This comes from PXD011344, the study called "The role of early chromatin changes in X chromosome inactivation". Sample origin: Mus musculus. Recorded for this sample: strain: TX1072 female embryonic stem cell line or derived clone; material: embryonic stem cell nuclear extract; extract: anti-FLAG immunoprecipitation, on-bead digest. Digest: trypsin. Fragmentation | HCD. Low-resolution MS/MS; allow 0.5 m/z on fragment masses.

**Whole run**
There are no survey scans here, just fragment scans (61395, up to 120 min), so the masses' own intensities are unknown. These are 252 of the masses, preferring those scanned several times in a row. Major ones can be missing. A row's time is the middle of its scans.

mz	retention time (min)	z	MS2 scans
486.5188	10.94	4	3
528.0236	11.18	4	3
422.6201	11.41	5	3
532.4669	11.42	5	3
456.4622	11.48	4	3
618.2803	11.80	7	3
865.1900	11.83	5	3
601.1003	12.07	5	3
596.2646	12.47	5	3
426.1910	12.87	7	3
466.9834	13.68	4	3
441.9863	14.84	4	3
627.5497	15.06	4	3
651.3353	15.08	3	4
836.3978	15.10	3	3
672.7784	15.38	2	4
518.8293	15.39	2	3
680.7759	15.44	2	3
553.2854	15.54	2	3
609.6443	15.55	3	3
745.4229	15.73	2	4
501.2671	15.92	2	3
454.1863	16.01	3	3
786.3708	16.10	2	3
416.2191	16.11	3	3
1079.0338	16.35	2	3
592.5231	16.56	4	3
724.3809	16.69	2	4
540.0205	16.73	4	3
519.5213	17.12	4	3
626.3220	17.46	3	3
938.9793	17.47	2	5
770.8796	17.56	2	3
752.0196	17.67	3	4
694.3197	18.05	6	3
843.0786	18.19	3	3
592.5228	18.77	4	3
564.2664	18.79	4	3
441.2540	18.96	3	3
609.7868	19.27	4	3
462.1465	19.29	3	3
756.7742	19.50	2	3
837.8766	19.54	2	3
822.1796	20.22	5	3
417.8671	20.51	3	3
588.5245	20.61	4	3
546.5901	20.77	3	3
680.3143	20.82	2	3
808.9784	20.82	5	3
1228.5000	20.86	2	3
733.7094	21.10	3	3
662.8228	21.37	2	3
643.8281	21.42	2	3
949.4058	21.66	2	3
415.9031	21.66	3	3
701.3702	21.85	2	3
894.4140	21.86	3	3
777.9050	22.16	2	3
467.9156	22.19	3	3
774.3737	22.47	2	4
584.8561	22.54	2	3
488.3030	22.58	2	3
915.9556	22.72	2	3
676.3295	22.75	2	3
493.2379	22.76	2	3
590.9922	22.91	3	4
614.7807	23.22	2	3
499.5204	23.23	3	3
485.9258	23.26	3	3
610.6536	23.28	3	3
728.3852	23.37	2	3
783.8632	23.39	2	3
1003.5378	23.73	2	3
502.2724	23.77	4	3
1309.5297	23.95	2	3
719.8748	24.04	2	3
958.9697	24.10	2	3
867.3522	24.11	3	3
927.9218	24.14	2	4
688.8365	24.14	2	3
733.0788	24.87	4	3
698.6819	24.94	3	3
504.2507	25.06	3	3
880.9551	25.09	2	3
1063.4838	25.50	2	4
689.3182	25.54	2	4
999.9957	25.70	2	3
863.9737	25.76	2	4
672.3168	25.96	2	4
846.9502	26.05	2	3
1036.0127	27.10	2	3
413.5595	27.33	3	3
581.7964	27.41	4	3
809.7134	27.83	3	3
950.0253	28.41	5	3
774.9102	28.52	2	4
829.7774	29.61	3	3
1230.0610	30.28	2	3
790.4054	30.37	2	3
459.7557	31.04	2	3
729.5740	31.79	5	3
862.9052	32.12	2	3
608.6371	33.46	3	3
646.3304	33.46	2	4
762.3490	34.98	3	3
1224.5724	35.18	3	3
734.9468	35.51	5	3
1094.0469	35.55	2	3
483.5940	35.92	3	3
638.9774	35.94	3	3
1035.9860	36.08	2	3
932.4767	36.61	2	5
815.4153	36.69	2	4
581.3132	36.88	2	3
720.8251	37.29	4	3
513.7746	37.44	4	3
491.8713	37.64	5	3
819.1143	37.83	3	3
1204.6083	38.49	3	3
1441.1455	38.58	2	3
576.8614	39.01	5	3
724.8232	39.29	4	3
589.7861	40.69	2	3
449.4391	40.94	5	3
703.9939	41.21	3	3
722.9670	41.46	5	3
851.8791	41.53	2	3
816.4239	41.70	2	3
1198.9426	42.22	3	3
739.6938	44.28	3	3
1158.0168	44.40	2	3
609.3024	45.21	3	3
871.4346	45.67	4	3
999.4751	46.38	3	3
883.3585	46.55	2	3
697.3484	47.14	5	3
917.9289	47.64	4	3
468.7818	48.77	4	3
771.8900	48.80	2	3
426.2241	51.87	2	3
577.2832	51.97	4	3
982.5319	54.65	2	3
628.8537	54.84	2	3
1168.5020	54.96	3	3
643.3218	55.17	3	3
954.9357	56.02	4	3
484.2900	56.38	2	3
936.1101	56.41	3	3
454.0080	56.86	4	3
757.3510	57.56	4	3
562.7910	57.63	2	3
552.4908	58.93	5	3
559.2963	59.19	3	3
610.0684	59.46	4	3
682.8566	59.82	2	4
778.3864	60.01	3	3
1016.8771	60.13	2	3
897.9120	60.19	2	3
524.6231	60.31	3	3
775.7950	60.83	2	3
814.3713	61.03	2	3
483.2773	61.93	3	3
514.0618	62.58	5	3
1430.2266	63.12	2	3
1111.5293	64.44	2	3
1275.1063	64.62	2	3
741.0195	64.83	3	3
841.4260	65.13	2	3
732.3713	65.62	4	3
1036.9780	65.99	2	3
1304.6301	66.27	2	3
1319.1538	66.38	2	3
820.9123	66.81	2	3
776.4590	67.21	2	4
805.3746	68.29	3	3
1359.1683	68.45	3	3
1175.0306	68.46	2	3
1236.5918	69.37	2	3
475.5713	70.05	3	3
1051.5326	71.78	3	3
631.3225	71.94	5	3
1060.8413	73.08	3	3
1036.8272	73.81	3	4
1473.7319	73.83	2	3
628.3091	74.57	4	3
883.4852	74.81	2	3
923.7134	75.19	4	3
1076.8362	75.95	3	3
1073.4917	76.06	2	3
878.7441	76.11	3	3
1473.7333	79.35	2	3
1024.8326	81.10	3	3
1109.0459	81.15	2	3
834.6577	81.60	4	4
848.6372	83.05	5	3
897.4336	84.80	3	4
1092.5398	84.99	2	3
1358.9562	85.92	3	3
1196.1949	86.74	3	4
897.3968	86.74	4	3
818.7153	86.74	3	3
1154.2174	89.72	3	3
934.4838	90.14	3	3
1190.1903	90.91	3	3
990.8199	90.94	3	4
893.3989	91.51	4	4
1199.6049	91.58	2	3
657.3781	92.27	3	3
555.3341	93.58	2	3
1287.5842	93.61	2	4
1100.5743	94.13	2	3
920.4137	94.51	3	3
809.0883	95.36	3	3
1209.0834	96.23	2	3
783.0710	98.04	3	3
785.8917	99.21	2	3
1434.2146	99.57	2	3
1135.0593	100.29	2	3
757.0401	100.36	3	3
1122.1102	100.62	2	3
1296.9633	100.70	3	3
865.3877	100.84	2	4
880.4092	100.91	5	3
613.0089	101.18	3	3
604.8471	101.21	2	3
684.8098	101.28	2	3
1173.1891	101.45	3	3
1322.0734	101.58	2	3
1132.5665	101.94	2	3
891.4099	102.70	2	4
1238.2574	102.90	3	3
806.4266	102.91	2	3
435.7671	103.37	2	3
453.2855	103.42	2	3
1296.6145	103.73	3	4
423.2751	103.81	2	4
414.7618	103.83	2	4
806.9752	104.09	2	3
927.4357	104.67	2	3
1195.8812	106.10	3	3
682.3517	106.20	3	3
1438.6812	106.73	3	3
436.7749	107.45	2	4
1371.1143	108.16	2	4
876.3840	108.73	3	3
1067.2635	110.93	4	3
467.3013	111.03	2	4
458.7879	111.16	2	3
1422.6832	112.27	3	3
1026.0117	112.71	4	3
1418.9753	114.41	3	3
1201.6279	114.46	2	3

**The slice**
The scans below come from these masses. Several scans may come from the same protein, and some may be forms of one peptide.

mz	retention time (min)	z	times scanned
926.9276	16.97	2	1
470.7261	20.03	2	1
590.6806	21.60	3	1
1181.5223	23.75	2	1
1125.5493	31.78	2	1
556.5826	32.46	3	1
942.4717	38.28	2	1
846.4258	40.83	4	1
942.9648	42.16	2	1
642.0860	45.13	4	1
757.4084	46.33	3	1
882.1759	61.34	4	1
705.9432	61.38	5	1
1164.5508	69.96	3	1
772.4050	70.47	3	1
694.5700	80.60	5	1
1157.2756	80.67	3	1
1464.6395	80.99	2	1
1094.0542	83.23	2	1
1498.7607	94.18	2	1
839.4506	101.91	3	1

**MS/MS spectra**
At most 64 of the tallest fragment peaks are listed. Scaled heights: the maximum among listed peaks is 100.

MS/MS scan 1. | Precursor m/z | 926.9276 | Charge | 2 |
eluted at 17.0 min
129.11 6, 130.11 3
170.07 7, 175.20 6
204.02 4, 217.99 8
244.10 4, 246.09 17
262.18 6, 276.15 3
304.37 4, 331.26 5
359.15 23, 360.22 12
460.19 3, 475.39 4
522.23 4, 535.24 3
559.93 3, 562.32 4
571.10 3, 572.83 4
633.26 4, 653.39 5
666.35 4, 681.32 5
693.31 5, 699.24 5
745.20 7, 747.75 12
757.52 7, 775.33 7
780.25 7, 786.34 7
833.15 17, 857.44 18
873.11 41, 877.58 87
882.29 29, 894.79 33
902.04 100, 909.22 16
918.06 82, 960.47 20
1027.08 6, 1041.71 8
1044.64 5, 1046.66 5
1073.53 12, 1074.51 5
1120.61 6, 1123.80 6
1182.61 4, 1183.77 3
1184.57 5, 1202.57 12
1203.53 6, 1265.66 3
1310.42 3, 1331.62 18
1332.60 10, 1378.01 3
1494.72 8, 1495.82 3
Potential peptides:
- NMLYEELSSSHSDRGK (prob. 0.99)
Source protein: Corepressor interacting with RBPJ 1 (Cir1, Q9DA19)
Interpreted peaks:
p-18^2 918.06
b3 359.15
y9 960.47
y12 1331.62
b2 246.09
y13^2 or b13^2 747.75
y11 1202.57
y3 360.22
y10 1073.53
y12 isotope 1332.60
a2 217.99
y13 1494.72
b6 780.25
y7 786.34
y1-18 129.11
y11 isotope 1203.53
y11-18 1184.57
y10 isotope 1074.51
y6-18 681.32
a3 331.26
y6 699.24
y12^2 666.35
b5-18 633.26
y4 475.39
y5 562.32
y2 204.02
b4 522.23
y13 isotope 1495.82

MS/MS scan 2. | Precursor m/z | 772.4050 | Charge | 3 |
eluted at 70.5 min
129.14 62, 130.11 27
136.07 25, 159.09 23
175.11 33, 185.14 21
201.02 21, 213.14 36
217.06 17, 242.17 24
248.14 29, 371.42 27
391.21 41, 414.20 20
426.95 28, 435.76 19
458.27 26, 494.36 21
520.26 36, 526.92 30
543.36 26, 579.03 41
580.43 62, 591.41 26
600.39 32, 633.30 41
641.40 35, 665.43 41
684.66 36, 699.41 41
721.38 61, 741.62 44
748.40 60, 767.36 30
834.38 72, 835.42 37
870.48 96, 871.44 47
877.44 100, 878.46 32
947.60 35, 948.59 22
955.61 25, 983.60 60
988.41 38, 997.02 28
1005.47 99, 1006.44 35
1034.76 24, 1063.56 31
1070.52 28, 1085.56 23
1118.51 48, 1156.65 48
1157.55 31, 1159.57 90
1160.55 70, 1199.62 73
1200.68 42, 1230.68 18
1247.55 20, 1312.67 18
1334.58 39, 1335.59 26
Potential peptides:
- KGLDWVKEEAPDILCLQETK (prob. 0.90)
Source protein: DNA repair nuclease/redox regulator APEX1 (Apex1, P28352)
Interpreted peaks:
y10 1159.57
y7 834.38
y10 isotope 1160.55
y1-18 129.14
y10^2 580.43
y6 721.38
b10 1156.65
b13^2 741.62
b10^2 579.03
b6 699.41
y7 isotope 835.42
y8 947.60
b5 600.39
b10 isotope 1157.55
y2 248.14
b9^2 543.36
b18^2 1034.76
imm. W 159.09
b9 1085.56
y8 isotope 948.59
b4 or b7^2 414.20
y11 1230.68

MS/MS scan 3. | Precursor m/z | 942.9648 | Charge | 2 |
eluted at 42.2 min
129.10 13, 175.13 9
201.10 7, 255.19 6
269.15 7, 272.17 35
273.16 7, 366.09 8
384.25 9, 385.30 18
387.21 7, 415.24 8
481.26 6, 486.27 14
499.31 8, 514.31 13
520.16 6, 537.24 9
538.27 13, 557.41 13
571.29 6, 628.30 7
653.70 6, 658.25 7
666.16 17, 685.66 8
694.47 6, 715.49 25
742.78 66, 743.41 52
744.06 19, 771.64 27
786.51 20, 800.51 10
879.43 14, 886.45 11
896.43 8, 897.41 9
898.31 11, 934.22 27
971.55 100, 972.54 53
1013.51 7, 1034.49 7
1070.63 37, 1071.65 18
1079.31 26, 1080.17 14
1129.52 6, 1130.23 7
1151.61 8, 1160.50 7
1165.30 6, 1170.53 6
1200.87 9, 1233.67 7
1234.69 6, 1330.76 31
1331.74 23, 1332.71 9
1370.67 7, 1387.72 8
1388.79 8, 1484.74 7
Potential peptides:
- NGN[+0.9840]GGPGPYVGQAGTATLPR (prob. 0.60)
- N[+0.9840]GNGGPGPYVGQAGTATLPR (prob. 0.35)
Localization is not certain.
Source protein: Catenin delta-1 (Ctnnd1, P30999)
Interpreted peaks, assuming the first:
y10 971.55
y15^2 742.78
y10 isotope 972.54
y11 1070.63
y2 272.17
y13 1330.76
y16^2 771.64
p-18^2 934.22
y7 715.49
y13 isotope 1331.74
y8 786.51
y11 isotope 1071.65
y3 385.30
y13^2 666.16
y4 or y10^2 486.27
b7-17 538.27
y5 557.41
b10-17 897.41
y1 175.13
b7-18 537.24
b5-17 384.25
y14 isotope 1388.79
b10-18 896.43
y14 1387.72
y14-17 1370.67
y12 1233.67
b3-18 269.15
y15 1484.74
y14^2 694.47
b6-17 481.26
b13 1170.53
y2-17 255.19
y12 isotope 1234.69

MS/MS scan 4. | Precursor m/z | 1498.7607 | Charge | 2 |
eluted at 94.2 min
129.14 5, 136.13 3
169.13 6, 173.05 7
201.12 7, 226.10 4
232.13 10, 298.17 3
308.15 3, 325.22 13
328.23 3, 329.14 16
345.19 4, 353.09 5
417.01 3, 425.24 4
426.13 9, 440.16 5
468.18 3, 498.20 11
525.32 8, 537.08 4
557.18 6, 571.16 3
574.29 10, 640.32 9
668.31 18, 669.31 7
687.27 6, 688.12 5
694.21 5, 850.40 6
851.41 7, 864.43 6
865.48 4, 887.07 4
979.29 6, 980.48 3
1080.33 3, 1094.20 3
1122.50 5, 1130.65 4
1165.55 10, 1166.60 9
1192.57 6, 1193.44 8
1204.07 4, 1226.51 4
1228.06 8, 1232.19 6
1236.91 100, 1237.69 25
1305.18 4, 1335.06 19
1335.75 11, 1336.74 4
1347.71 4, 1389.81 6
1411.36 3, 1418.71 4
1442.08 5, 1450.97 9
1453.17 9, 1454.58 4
Potential peptides:
- TVQPVPMGPDGLPVDASAVSNNYIQTLGR (prob. 0.99)
Source protein: Catenin delta-1 (Ctnnd1, P30999)
Interpreted peaks:
y24^2 1236.91
y26^2 1335.06
b3 329.14
y12 1335.75
y2 232.13
y10 1165.55
y5 574.29
b4 426.13
y10 isotope 1166.60
y24-18^2 or y24-17^2 1228.06
b5 525.32
b2 201.12
a2 173.05
y6 687.27
b12 1192.57
y7 850.40
y5-17 557.18
y22^2 1122.50
y12 isotope 1336.74
y3 345.19
imm. Y 136.13
y21^2 1094.20
y3-17 328.23

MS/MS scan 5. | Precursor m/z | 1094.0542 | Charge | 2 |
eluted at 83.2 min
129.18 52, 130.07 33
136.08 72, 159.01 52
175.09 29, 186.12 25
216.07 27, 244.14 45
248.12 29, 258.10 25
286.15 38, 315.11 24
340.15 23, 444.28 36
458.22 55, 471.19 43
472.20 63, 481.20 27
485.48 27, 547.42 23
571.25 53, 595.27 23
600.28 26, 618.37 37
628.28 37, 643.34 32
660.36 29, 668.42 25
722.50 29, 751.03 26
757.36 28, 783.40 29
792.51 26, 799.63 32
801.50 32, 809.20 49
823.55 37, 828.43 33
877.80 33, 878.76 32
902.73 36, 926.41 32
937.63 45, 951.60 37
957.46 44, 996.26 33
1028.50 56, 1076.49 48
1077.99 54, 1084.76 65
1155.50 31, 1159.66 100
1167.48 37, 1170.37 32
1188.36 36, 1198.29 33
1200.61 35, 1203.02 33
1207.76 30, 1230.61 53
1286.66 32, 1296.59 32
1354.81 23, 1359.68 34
Relative to scan 2, the neutral mass is about 128.10 Da lighter. The peaks in common include that scan's y2, y10 and y11. Moved by the same mass: scan 2's b5 to 472.20 (b4 here), b6 to 571.25 (b5 here), b9 to 957.46 (b8 here), b10 to 1028.50 (b9 here).
Potential peptides:
- GLDWVKEEAPDILCLQETK (prob. 0.90)
Source protein: DNA repair nuclease/redox regulator APEX1 (Apex1, P28352)
Interpreted peaks:
y10 1159.66
p-18^2 1084.76
b4 472.20
b9 1028.50
y11 1230.61
b5 571.25
imm. W 159.01
y1-18 129.18
y14^2 809.20
b8 957.46
b3 286.15
y5 618.37
y16^2 951.60
y12 1359.68
b7 828.43
y2 248.12
y5-18 600.28
b12-18^2 668.42
a3 258.10

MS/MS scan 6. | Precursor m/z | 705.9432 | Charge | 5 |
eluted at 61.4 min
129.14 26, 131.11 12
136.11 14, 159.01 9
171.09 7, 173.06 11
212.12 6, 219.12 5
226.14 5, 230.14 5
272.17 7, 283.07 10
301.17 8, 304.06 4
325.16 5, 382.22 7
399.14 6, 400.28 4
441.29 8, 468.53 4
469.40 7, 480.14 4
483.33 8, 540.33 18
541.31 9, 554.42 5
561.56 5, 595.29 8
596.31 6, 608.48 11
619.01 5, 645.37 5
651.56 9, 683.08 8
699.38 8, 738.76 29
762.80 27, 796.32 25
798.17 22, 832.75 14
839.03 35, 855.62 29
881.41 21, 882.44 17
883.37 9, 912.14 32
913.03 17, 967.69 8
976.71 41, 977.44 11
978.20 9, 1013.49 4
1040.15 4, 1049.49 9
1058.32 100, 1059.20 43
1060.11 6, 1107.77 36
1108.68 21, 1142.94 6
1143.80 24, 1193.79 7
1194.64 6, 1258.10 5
Potential peptides:
- SAKPVGPEDMGATAVYELDTEKDRDAQSIFER (prob. 0.99)
Source protein: Ring finger protein 113A1 (Rnf113a1, Q8R3P8)
Interpreted peaks:
y17^2 1058.32
y16^2 976.71
y18^2 1107.77
y22^3 839.03
y15^2 912.14
y14^2 855.62
y20^3 796.32
y13^2 798.17
b9 881.41
b6 540.33
imm. Y 136.11
a2 131.11
b2 159.01
y16^3 or y5 651.56
b6 isotope 541.31
y16-18^2 967.69
b5 483.33
y11^2 683.08
b9^2 441.29
y20^2 1193.79
y19^2 1142.94
y3^2 226.14
y10^2 619.01
y2 304.06

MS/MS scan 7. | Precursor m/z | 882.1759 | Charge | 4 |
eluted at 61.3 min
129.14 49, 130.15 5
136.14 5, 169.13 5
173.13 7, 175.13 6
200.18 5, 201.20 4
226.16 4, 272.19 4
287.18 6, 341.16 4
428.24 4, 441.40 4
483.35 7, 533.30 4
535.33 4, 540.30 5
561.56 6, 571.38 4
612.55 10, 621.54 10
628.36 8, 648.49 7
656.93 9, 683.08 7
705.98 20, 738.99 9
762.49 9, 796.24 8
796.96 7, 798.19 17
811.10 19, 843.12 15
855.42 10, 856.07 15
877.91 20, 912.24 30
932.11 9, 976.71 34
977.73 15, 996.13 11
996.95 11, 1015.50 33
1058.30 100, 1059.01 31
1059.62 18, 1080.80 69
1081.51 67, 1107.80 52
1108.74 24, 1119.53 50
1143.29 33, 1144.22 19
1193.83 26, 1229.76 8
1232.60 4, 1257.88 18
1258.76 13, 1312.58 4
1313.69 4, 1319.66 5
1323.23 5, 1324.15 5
The same neutral mass as scan 6, at another charge and at about the same time. Recurring here: that scan's y14^2, y15^2, y16^2, y17^2, y18^2, y19^2, y20^2 and y20^3.
Potential peptides:
- SAKPVGPEDMGATAVYELDTEKDRDAQSIFER (prob. 0.99)
Source protein: Ring finger protein 113A1 (Rnf113a1, Q8R3P8)
Interpreted peaks:
y17^2 1058.30
y29^3 1080.80
b21^2 1081.51
y18^2 1107.80
y16^2 976.71
y27^3 1015.50
y19^2 1143.29
y15^2 912.24
y20^2 1193.83
p-18^4 877.91
y17^3 705.98
y22^2 1257.88
y13^2 798.19
y26^3 996.13
y14^2 855.42
b13^2 621.54
y18^3 738.99
y19^3 or y6-17 762.49
b14^2 656.93
y20^3 796.24
y11^2 683.08
y1 175.13
b6 540.30
y23^2 1323.23
imm. Y 136.14
b11^2 535.33
b9^2 441.40
b14 isotope 1313.69
b14 1312.58
y3^2 226.16

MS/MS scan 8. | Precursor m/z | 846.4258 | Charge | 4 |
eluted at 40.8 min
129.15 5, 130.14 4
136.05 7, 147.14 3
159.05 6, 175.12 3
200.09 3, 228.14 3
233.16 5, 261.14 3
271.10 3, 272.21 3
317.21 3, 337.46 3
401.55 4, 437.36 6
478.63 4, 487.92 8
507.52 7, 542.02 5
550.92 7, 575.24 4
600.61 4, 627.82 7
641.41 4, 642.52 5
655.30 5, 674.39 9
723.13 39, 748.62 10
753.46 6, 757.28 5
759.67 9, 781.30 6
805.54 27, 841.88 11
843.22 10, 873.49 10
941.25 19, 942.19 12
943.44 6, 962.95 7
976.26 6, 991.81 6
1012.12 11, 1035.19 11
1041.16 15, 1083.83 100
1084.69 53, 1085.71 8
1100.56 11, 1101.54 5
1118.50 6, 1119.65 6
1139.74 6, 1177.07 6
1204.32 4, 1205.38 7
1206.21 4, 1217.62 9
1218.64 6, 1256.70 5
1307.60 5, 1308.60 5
Potential peptides:
- RTDMAVQATGSVPSTPVAHRGPSSGLNTPGMFR (prob. 0.90)
Source protein: Nuclear distribution protein nudE homolog 1 (Nde1, Q9CZA6)
Interpreted peaks:
y21^2 1083.83
y21^3 723.13
y7-17 805.54
y18^2 941.25
y20^2 1035.19
b8 873.49
y16^2 843.22
b12 1217.62
b6 674.39
y24^2 1205.38
b8^2 437.36
b12 isotope 1218.64
b11 1118.50
y19^2 991.81
a1 129.15
b5 575.24
y1 175.12

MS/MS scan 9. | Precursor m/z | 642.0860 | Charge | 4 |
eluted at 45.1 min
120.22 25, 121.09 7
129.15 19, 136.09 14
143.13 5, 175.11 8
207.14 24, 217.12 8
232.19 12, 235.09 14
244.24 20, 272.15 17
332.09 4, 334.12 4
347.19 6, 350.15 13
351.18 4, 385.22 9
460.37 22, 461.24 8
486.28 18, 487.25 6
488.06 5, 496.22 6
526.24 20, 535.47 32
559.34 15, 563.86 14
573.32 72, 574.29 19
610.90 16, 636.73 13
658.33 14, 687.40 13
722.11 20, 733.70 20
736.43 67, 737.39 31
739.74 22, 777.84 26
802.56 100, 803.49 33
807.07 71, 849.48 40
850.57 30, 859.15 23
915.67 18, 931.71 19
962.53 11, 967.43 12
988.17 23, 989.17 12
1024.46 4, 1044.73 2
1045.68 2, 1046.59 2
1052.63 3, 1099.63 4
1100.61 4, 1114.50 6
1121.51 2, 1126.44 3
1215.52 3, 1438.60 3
Potential peptides:
- FSDLKLNGPQDHNHLLYSTIPR (prob. 0.99)
Source protein: Catenin delta-1 (Ctnnd1, P30999)
Interpreted peaks:
b14^2 802.56
y5 573.32
y21^3 807.07
y6 736.43
y7 849.48
b14^3 535.47
y6 isotope 737.39
y20^3 777.84
imm. F 120.22
a2 207.14
y17^2 or b17-18^2 988.17
b15^2 859.15
y19^3 739.74
y16^2 931.71
b16^2 915.67
y4 486.28
y2 272.15
b16^3 610.90
imm. Y 136.09
b2 235.09
b6-17 687.40
b3 350.15
b4^2 232.19
y8 962.53
y3 385.22
y1 175.11
b2-18 217.12
y4 isotope 487.25
b3-18 332.09
b10 1100.61
y9 1099.63
b3 isotope 351.18
b11 1215.52

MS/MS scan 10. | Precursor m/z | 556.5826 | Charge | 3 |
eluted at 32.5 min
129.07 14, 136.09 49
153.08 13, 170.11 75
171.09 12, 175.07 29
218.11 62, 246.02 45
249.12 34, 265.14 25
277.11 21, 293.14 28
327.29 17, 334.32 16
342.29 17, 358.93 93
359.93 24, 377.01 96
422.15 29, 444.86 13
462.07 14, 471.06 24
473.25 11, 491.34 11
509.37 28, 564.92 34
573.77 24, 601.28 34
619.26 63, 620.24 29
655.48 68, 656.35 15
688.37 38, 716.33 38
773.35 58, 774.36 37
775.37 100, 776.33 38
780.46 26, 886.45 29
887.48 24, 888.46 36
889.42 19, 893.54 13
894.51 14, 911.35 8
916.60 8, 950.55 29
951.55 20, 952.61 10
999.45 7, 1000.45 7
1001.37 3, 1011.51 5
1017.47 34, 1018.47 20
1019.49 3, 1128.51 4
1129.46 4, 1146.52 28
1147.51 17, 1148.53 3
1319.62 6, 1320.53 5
Against scan 1, this peptide measures about 185.11 Da lighter. Shared peaks include that scan's b2 and b6. Shifted by that mass: scan 1's y3 to 175.07 (y1 here), y5 to 377.01 (y3 here), y7 to 601.28 (y5 here), y9 to 775.37 (y7 here), y10 to 888.46 (y8 here).
Potential peptides:
- NMLYEELSSSHSDR (prob. 0.99)
Source protein: Corepressor interacting with RBPJ 1 (Cir1, Q9DA19)
Interpreted peaks:
y7 775.37
y3 377.01
y11^2 655.48
a2 218.11
imm. Y 136.09
b2 246.02
y7 isotope 776.33
y6 688.37
y8 888.46
y5 601.28
y9 1017.47
y1 175.07
y9^2 509.37
y10 1146.52
b6 780.46
y10^2 573.77
y9 isotope 1018.47
y8 isotope 889.42
y10 isotope 1147.51
b3-17 342.29
b7 893.54
y8^2 444.86
y9-18 999.45
y10-18 1128.51

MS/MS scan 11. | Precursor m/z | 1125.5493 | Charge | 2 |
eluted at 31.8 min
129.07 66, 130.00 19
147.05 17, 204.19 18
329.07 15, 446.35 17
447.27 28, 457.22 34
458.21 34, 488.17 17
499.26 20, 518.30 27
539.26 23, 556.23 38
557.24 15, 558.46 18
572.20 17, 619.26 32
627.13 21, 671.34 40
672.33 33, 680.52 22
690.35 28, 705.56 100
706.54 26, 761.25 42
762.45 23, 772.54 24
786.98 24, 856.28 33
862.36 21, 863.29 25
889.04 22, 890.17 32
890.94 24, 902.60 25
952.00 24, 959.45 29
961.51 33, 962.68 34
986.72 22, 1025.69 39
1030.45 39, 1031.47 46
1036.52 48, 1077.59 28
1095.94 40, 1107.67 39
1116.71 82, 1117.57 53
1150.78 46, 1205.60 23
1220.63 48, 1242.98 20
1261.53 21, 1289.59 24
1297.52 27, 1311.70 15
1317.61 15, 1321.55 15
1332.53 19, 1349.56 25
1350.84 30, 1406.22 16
Potential peptides:
- AEKQVDTEEAGMVTAATASNVK (prob. 0.99)
Source protein: PC4 and SFRS1-interacting protein (Psip1, Q99JF8)
Interpreted peaks:
p-18^2 1116.71
y1-18 129.07
y13 1220.63
y8 761.25
b6 671.34
b9 1030.45
y20^2 1025.69
b5 556.23
b4 457.22
y10 961.51
y6 619.26
y4 447.27
y7 690.35
y5 518.30
y14 1349.56
b18^2 902.60
b12 1289.59
b5-17 539.26
y8 isotope 762.45
a12 1261.53
y9 862.36
y14-17 1332.53
y1 147.05
b5 isotope 557.24
b3 329.07

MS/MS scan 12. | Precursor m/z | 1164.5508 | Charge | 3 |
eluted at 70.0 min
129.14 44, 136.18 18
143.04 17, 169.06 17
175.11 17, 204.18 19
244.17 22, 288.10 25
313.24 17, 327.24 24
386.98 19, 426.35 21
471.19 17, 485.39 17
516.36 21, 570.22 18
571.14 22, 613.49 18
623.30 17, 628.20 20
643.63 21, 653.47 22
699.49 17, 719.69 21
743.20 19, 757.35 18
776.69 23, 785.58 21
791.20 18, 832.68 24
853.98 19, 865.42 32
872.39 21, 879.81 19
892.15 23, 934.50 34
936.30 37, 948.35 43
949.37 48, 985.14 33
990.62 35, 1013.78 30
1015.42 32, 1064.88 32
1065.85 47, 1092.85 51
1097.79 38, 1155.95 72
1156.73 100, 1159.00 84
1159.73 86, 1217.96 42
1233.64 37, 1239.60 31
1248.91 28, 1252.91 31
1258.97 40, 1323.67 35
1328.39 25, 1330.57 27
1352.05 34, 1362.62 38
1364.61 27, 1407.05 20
Potential peptides: not identified

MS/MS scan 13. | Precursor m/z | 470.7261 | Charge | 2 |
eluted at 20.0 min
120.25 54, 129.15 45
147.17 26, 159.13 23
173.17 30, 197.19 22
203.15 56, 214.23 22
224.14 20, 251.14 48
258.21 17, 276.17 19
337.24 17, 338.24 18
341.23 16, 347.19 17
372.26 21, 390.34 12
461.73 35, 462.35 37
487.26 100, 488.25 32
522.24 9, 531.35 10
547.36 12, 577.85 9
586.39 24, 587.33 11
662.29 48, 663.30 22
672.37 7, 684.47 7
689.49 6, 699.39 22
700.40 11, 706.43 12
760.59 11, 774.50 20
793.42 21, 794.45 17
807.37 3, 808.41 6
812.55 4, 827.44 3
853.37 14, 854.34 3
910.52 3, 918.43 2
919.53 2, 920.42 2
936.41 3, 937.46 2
Potential peptides:
- FMDTVAEK (prob. 0.90)
Source protein: Clusterin (Clu, Q06890)
Interpreted peaks:
a2 251.14
y6 662.29
y1-18 129.15
p-18^2 461.73
y1 147.17
y6 isotope 663.30
y7 793.42
y2 276.17
y3 347.19
y2-18 258.21
y5 547.36

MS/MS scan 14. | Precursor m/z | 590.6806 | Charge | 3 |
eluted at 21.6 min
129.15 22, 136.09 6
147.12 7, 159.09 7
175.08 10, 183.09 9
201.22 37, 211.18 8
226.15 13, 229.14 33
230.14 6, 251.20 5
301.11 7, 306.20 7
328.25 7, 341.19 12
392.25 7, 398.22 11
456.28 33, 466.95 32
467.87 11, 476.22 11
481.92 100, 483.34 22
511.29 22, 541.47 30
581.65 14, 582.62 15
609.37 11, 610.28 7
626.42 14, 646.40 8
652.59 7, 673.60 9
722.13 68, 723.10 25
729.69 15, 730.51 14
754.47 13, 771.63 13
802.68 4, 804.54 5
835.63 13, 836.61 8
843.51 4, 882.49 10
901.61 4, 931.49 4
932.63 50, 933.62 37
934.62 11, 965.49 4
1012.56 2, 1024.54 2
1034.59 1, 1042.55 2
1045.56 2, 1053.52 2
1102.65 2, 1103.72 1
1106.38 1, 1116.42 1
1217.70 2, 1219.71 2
Potential peptides:
- EVVPQDGIPPPKRPLK (prob. 0.99)
Source protein: Protein virilizer homolog (Virma, A2AIV2)
Interpreted peaks:
y13^3 481.92
y13^2 722.13
y8 932.63
a2 201.22
y8 isotope 933.62
b2 229.14
y8^2 466.95
y1-18 129.15
y14^2 771.63
y7 835.63
y11^2 609.37
y12^2 673.60
b2-18 211.18
y7 isotope 836.61
y1 147.12
b3 328.25
y10 1102.65
y11 1217.70
y9 1045.56
y10 isotope 1103.72

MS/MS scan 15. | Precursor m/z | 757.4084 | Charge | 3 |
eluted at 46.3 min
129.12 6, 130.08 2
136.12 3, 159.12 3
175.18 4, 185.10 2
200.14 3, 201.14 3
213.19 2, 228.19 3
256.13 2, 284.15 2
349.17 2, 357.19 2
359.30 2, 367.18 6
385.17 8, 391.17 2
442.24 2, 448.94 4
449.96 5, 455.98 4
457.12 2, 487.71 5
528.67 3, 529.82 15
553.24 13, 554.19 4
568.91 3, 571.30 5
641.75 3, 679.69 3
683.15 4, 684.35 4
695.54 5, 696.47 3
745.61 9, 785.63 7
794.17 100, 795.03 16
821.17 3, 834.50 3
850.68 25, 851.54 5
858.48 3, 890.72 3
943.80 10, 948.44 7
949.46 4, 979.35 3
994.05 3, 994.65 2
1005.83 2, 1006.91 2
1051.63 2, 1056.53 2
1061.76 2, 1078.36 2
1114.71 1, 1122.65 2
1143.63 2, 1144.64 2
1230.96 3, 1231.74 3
Potential peptides:
- [+42.0106]-SGPTWLPPKQPEPSRLPQGR (prob. 0.99)
Source protein: Thyroid receptor-interacting protein 6 (Trip6, Q9Z1Y4)
Interpreted peaks:
y14^2 794.17
y15^2 850.68
y14^3 529.82
b5-18 or y5-17 553.24
y16^2 943.80
y13^2 745.61
b4 385.17
b4-18 367.18
b5 571.30
y8^2 455.98
b6 684.35
y1 175.18
y10^2 568.91
y17^2 994.05
b3 284.15

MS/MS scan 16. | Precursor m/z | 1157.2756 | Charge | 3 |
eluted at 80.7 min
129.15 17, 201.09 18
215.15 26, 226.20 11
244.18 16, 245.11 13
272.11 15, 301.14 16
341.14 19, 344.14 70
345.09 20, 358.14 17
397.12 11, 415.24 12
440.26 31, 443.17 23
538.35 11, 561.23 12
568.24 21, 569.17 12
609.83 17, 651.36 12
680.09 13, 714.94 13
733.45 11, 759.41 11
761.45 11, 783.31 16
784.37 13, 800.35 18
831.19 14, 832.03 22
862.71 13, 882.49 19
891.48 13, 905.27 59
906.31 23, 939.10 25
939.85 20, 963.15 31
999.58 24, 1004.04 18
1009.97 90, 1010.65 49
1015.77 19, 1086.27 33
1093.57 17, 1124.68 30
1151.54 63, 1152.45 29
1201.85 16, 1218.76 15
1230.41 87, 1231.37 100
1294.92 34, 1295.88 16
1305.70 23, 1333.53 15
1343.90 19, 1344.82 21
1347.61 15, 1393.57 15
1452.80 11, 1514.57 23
Potential peptides:
- VDEVPDGAVKPPTN[+0.9840]KLPIFFFGTHETAFLGPK (prob. 0.25)
Source protein: PC4 and SFRS1-interacting protein (Psip1, Q99JF8), if the peptide is right
Interpreted peaks:
b19^2 or y28^3 1009.97
y22^2 1230.41
b3 344.14
p-18^3 1151.54
y16^2 905.27
y23^2 1294.92
y30^3 1086.27
y31^3 or y20-18^2 1124.68
b2 215.15
y9 999.58
b4 443.17
b13 1305.70
y28^2 1514.57
b9 882.49
y1-18 129.15
b8 783.31
y3 301.14
y2 244.18
a4 415.24
y5 561.23
y7 733.45
y2-18 226.20

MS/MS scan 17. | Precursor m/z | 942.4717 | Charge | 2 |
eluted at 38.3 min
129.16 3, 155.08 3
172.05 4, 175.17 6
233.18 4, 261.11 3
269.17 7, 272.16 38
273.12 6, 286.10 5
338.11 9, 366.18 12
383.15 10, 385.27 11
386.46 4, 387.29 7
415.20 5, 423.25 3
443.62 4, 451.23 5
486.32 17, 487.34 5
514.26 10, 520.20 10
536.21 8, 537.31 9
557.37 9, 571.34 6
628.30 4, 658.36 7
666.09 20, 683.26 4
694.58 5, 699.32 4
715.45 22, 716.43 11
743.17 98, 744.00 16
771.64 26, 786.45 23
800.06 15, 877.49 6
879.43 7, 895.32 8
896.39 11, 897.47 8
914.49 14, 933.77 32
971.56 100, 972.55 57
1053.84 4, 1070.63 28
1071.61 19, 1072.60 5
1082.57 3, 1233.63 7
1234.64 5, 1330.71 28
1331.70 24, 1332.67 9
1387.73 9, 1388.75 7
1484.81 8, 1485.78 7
Potential peptides:
- NGNGGPGPYVGQAGTATLPR (prob. 0.99)
Source protein: Catenin delta-1 (Ctnnd1, P30999)
Interpreted peaks:
y10 971.56
y15^2 743.17
y10 isotope 972.55
y2 272.16
p-18^2 933.77
y11 1070.63
y13 1330.71
y16^2 771.64
y13 isotope 1331.70
y8 786.45
y7 715.45
y13^2 666.09
y11 isotope 1071.61
y4 486.32
y17^2 800.06
y9 914.49
y7 isotope 716.43
y3 385.27
b10-17 896.39
b5-17 383.15
y5 557.37
y14 1387.73
b7-17 537.31
b7-18 536.21
b10-18 895.32
y15 1484.81
y15 isotope 1485.78
y14 isotope 1388.75
b3-17 269.17
y6 658.36
y12 1233.63
y1 175.17
b3 286.10
y14^2 694.58
y12 isotope 1234.64
y4 isotope 487.34
b2 172.05
y3 isotope 386.46
b2-17 155.08

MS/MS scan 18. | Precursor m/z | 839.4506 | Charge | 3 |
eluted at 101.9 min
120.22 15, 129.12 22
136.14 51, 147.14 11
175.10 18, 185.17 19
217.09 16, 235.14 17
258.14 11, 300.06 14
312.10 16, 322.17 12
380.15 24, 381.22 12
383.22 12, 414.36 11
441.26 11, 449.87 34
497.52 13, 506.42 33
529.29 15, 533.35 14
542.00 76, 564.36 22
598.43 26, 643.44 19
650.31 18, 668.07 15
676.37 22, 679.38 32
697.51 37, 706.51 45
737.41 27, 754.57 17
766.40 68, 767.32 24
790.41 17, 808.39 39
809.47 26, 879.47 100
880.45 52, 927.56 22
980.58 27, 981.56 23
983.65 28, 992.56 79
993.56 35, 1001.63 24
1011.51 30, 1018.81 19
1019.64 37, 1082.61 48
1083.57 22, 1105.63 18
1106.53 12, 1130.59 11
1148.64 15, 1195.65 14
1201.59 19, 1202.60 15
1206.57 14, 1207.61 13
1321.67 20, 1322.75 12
Potential peptides:
- QVERANEALAIDTLLISDELFR (prob. 0.99)
Source protein: Protein pelota homolog (Pelo, Q80X73)
Interpreted peaks:
y7 879.47
y8 992.56
b10^2 542.00
y6 766.40
y7 isotope 880.45
b10 1082.61
b13^2 706.51
b13-18^2 697.51
y8 isotope 993.56
b8^2 449.87
b9^2 506.42
y5 679.38
b9 1011.51
b11^2 598.43
y6 isotope 767.32
b10 isotope 1083.57
y4 564.36
y11 1321.67
y1 175.10
y9 1105.63
imm. F 120.22
y10 1206.57
b11 1195.65
y10 isotope 1207.61
y9 isotope 1106.53
y2 322.17
y11 isotope 1322.75
b7^2 414.36

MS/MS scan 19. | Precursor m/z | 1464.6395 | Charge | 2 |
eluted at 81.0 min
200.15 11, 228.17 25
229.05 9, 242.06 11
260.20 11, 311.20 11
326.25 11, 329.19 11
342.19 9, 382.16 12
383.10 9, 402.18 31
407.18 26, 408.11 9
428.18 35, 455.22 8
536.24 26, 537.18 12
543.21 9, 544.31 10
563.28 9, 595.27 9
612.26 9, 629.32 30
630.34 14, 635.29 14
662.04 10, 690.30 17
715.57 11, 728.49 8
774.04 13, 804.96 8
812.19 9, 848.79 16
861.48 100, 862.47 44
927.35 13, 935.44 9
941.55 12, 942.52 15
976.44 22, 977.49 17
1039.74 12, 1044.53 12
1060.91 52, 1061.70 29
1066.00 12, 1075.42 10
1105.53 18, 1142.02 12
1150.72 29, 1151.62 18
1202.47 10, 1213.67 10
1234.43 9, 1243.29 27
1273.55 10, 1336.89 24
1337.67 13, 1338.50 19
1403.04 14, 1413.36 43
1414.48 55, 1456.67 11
Potential peptides:
- NLTANDPSQDYVASDCEEDPEVEFLK (prob. 0.99)
Source protein: Corepressor interacting with RBPJ 1 (Cir1, Q9DA19)
Interpreted peaks:
y7 861.48
y7 isotope 862.47
b6 629.32
y20^2 1150.72
y3 407.18
y4 536.24
b2 228.17
y8 976.44
y9 1105.53
y8 isotope 977.49
b6 isotope 630.34
y5 635.29
b9 941.55
y4 isotope 537.18
b4-18 382.16
b3-18 311.20
a2 200.15
b3 329.19
y2 260.20
b11-17 1202.47
b6-17 612.26
y3 isotope 408.11
y10 1234.43

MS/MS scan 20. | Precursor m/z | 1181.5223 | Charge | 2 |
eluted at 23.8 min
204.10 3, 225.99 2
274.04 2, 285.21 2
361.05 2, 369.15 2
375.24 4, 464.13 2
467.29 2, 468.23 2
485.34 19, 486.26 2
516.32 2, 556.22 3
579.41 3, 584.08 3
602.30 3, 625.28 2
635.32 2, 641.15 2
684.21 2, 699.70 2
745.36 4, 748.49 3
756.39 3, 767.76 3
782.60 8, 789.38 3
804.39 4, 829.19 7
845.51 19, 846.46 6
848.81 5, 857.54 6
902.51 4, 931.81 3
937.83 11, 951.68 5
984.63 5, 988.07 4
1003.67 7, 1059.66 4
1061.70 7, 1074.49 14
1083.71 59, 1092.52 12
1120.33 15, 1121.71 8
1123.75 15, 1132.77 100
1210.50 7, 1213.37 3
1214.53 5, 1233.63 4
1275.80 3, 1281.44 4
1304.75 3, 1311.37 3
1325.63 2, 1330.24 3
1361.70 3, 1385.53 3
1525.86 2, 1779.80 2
Potential peptides: unknown

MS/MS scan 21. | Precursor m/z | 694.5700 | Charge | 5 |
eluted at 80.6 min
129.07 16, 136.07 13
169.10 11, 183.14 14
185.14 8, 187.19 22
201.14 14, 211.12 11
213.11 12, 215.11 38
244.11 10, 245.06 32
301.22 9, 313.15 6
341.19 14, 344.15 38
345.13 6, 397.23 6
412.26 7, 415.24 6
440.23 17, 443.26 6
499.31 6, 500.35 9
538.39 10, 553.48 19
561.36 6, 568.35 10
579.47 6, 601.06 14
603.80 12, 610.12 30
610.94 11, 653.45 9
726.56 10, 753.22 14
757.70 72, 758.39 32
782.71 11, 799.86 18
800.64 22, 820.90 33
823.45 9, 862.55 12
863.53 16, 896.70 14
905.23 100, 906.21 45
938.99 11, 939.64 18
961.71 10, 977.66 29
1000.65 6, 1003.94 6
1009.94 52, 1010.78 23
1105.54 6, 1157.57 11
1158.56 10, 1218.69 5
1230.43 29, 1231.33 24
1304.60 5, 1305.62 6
Potential peptides:
- VDEVPDGAVKPPTNKLPIFFFGTHETAFLGPK (prob. 0.99)
Source protein: PC4 and SFRS1-interacting protein (Psip1, Q99JF8)
Interpreted peaks:
y16^2 905.23
b19^2 or y28^3 1009.94
b2 215.11
b3 344.15
y22^3 820.90
y22^2 1230.43
a2 187.19
y14^2 799.86
y23^3 863.53
y1-18 129.07
y16^3 603.80
y8 862.55
y26^3 938.99
y11 1157.57
y13^2 726.56
y17^2 961.71
y2 244.11
y11 isotope 1158.56
y9^2 500.35
y3 301.22
b13^2 653.45
b13 1305.62
b19-18^2 1000.65
a4 415.24
y11^2 579.47
y4-17 397.23
y5 561.36
b4 443.26
y12 1304.60

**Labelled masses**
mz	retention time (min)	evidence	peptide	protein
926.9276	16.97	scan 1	NMLYEELSSSHSDRGK	Cir1
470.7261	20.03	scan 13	FMDTVAEK	Clu
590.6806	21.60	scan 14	EVVPQDGIPPPKRPLK	Virma
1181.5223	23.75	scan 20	unknown	-
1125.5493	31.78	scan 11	AEKQVDTEEAGMVTAATASNVK	Psip1
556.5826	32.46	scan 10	NMLYEELSSSHSDR	Cir1
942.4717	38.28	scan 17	NGNGGPGPYVGQAGTATLPR	Ctnnd1
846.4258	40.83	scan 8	RTDMAVQATGSVPSTPVAHRGPSSGLNTPGMFR	Nde1
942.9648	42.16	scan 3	NGN[+0.9840]GGPGPYVGQAGTATLPR (site uncertain)	Ctnnd1
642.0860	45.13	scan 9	FSDLKLNGPQDHNHLLYSTIPR	Ctnnd1
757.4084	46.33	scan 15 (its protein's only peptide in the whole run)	[+42.0106]-SGPTWLPPKQPEPSRLPQGR	Trip6 (rests on one peptide)
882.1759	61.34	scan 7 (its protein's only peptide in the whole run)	SAKPVGPEDMGATAVYELDTEKDRDAQSIFER	Rnf113a1 (rests on one peptide)
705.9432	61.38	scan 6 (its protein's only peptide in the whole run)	SAKPVGPEDMGATAVYELDTEKDRDAQSIFER	Rnf113a1 (rests on one peptide)
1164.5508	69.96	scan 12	unknown	-
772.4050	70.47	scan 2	KGLDWVKEEAPDILCLQETK	Apex1
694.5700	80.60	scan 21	VDEVPDGAVKPPTNKLPIFFFGTHETAFLGPK	Psip1
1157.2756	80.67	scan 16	VDEVPDGAVKPPTN[+0.9840]KLPIFFFGTHETAFLGPK (only a guess)	Psip1, if the peptide is right
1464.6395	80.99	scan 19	NLTANDPSQDYVASDCEEDPEVEFLK	Cir1
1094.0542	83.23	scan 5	GLDWVKEEAPDILCLQETK	Apex1
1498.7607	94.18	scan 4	TVQPVPMGPDGLPVDASAVSNNYIQTLGR	Ctnnd1
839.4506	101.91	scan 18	QVERANEALAIDTLLISDELFR	Pelo

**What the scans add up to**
- Scans 1, 10 and 19: 3 peptides of Corepressor interacting with RBPJ 1 (Cir1, Q9DA19). These scans cover residues 189-214 and 330-345 of its 450 residues.
- Scans 2 and 5: 2 peptides of DNA repair nuclease/redox regulator APEX1 (Apex1, P28352). These scans cover residues 78-97 of its 317 residues.
- Scans 3, 4, 9 and 17: 3 peptides of Catenin delta-1 (Ctnnd1, P30999). These scans cover residues 80-101, 152-180 and 185-204 of its 938 residues.
- Scans 11 and 21: 2 peptides of PC4 and SFRS1-interacting protein (Psip1, Q99JF8). These scans cover residues 25-56 and 153-174 of its 528 residues. Scan 16 may belong here too.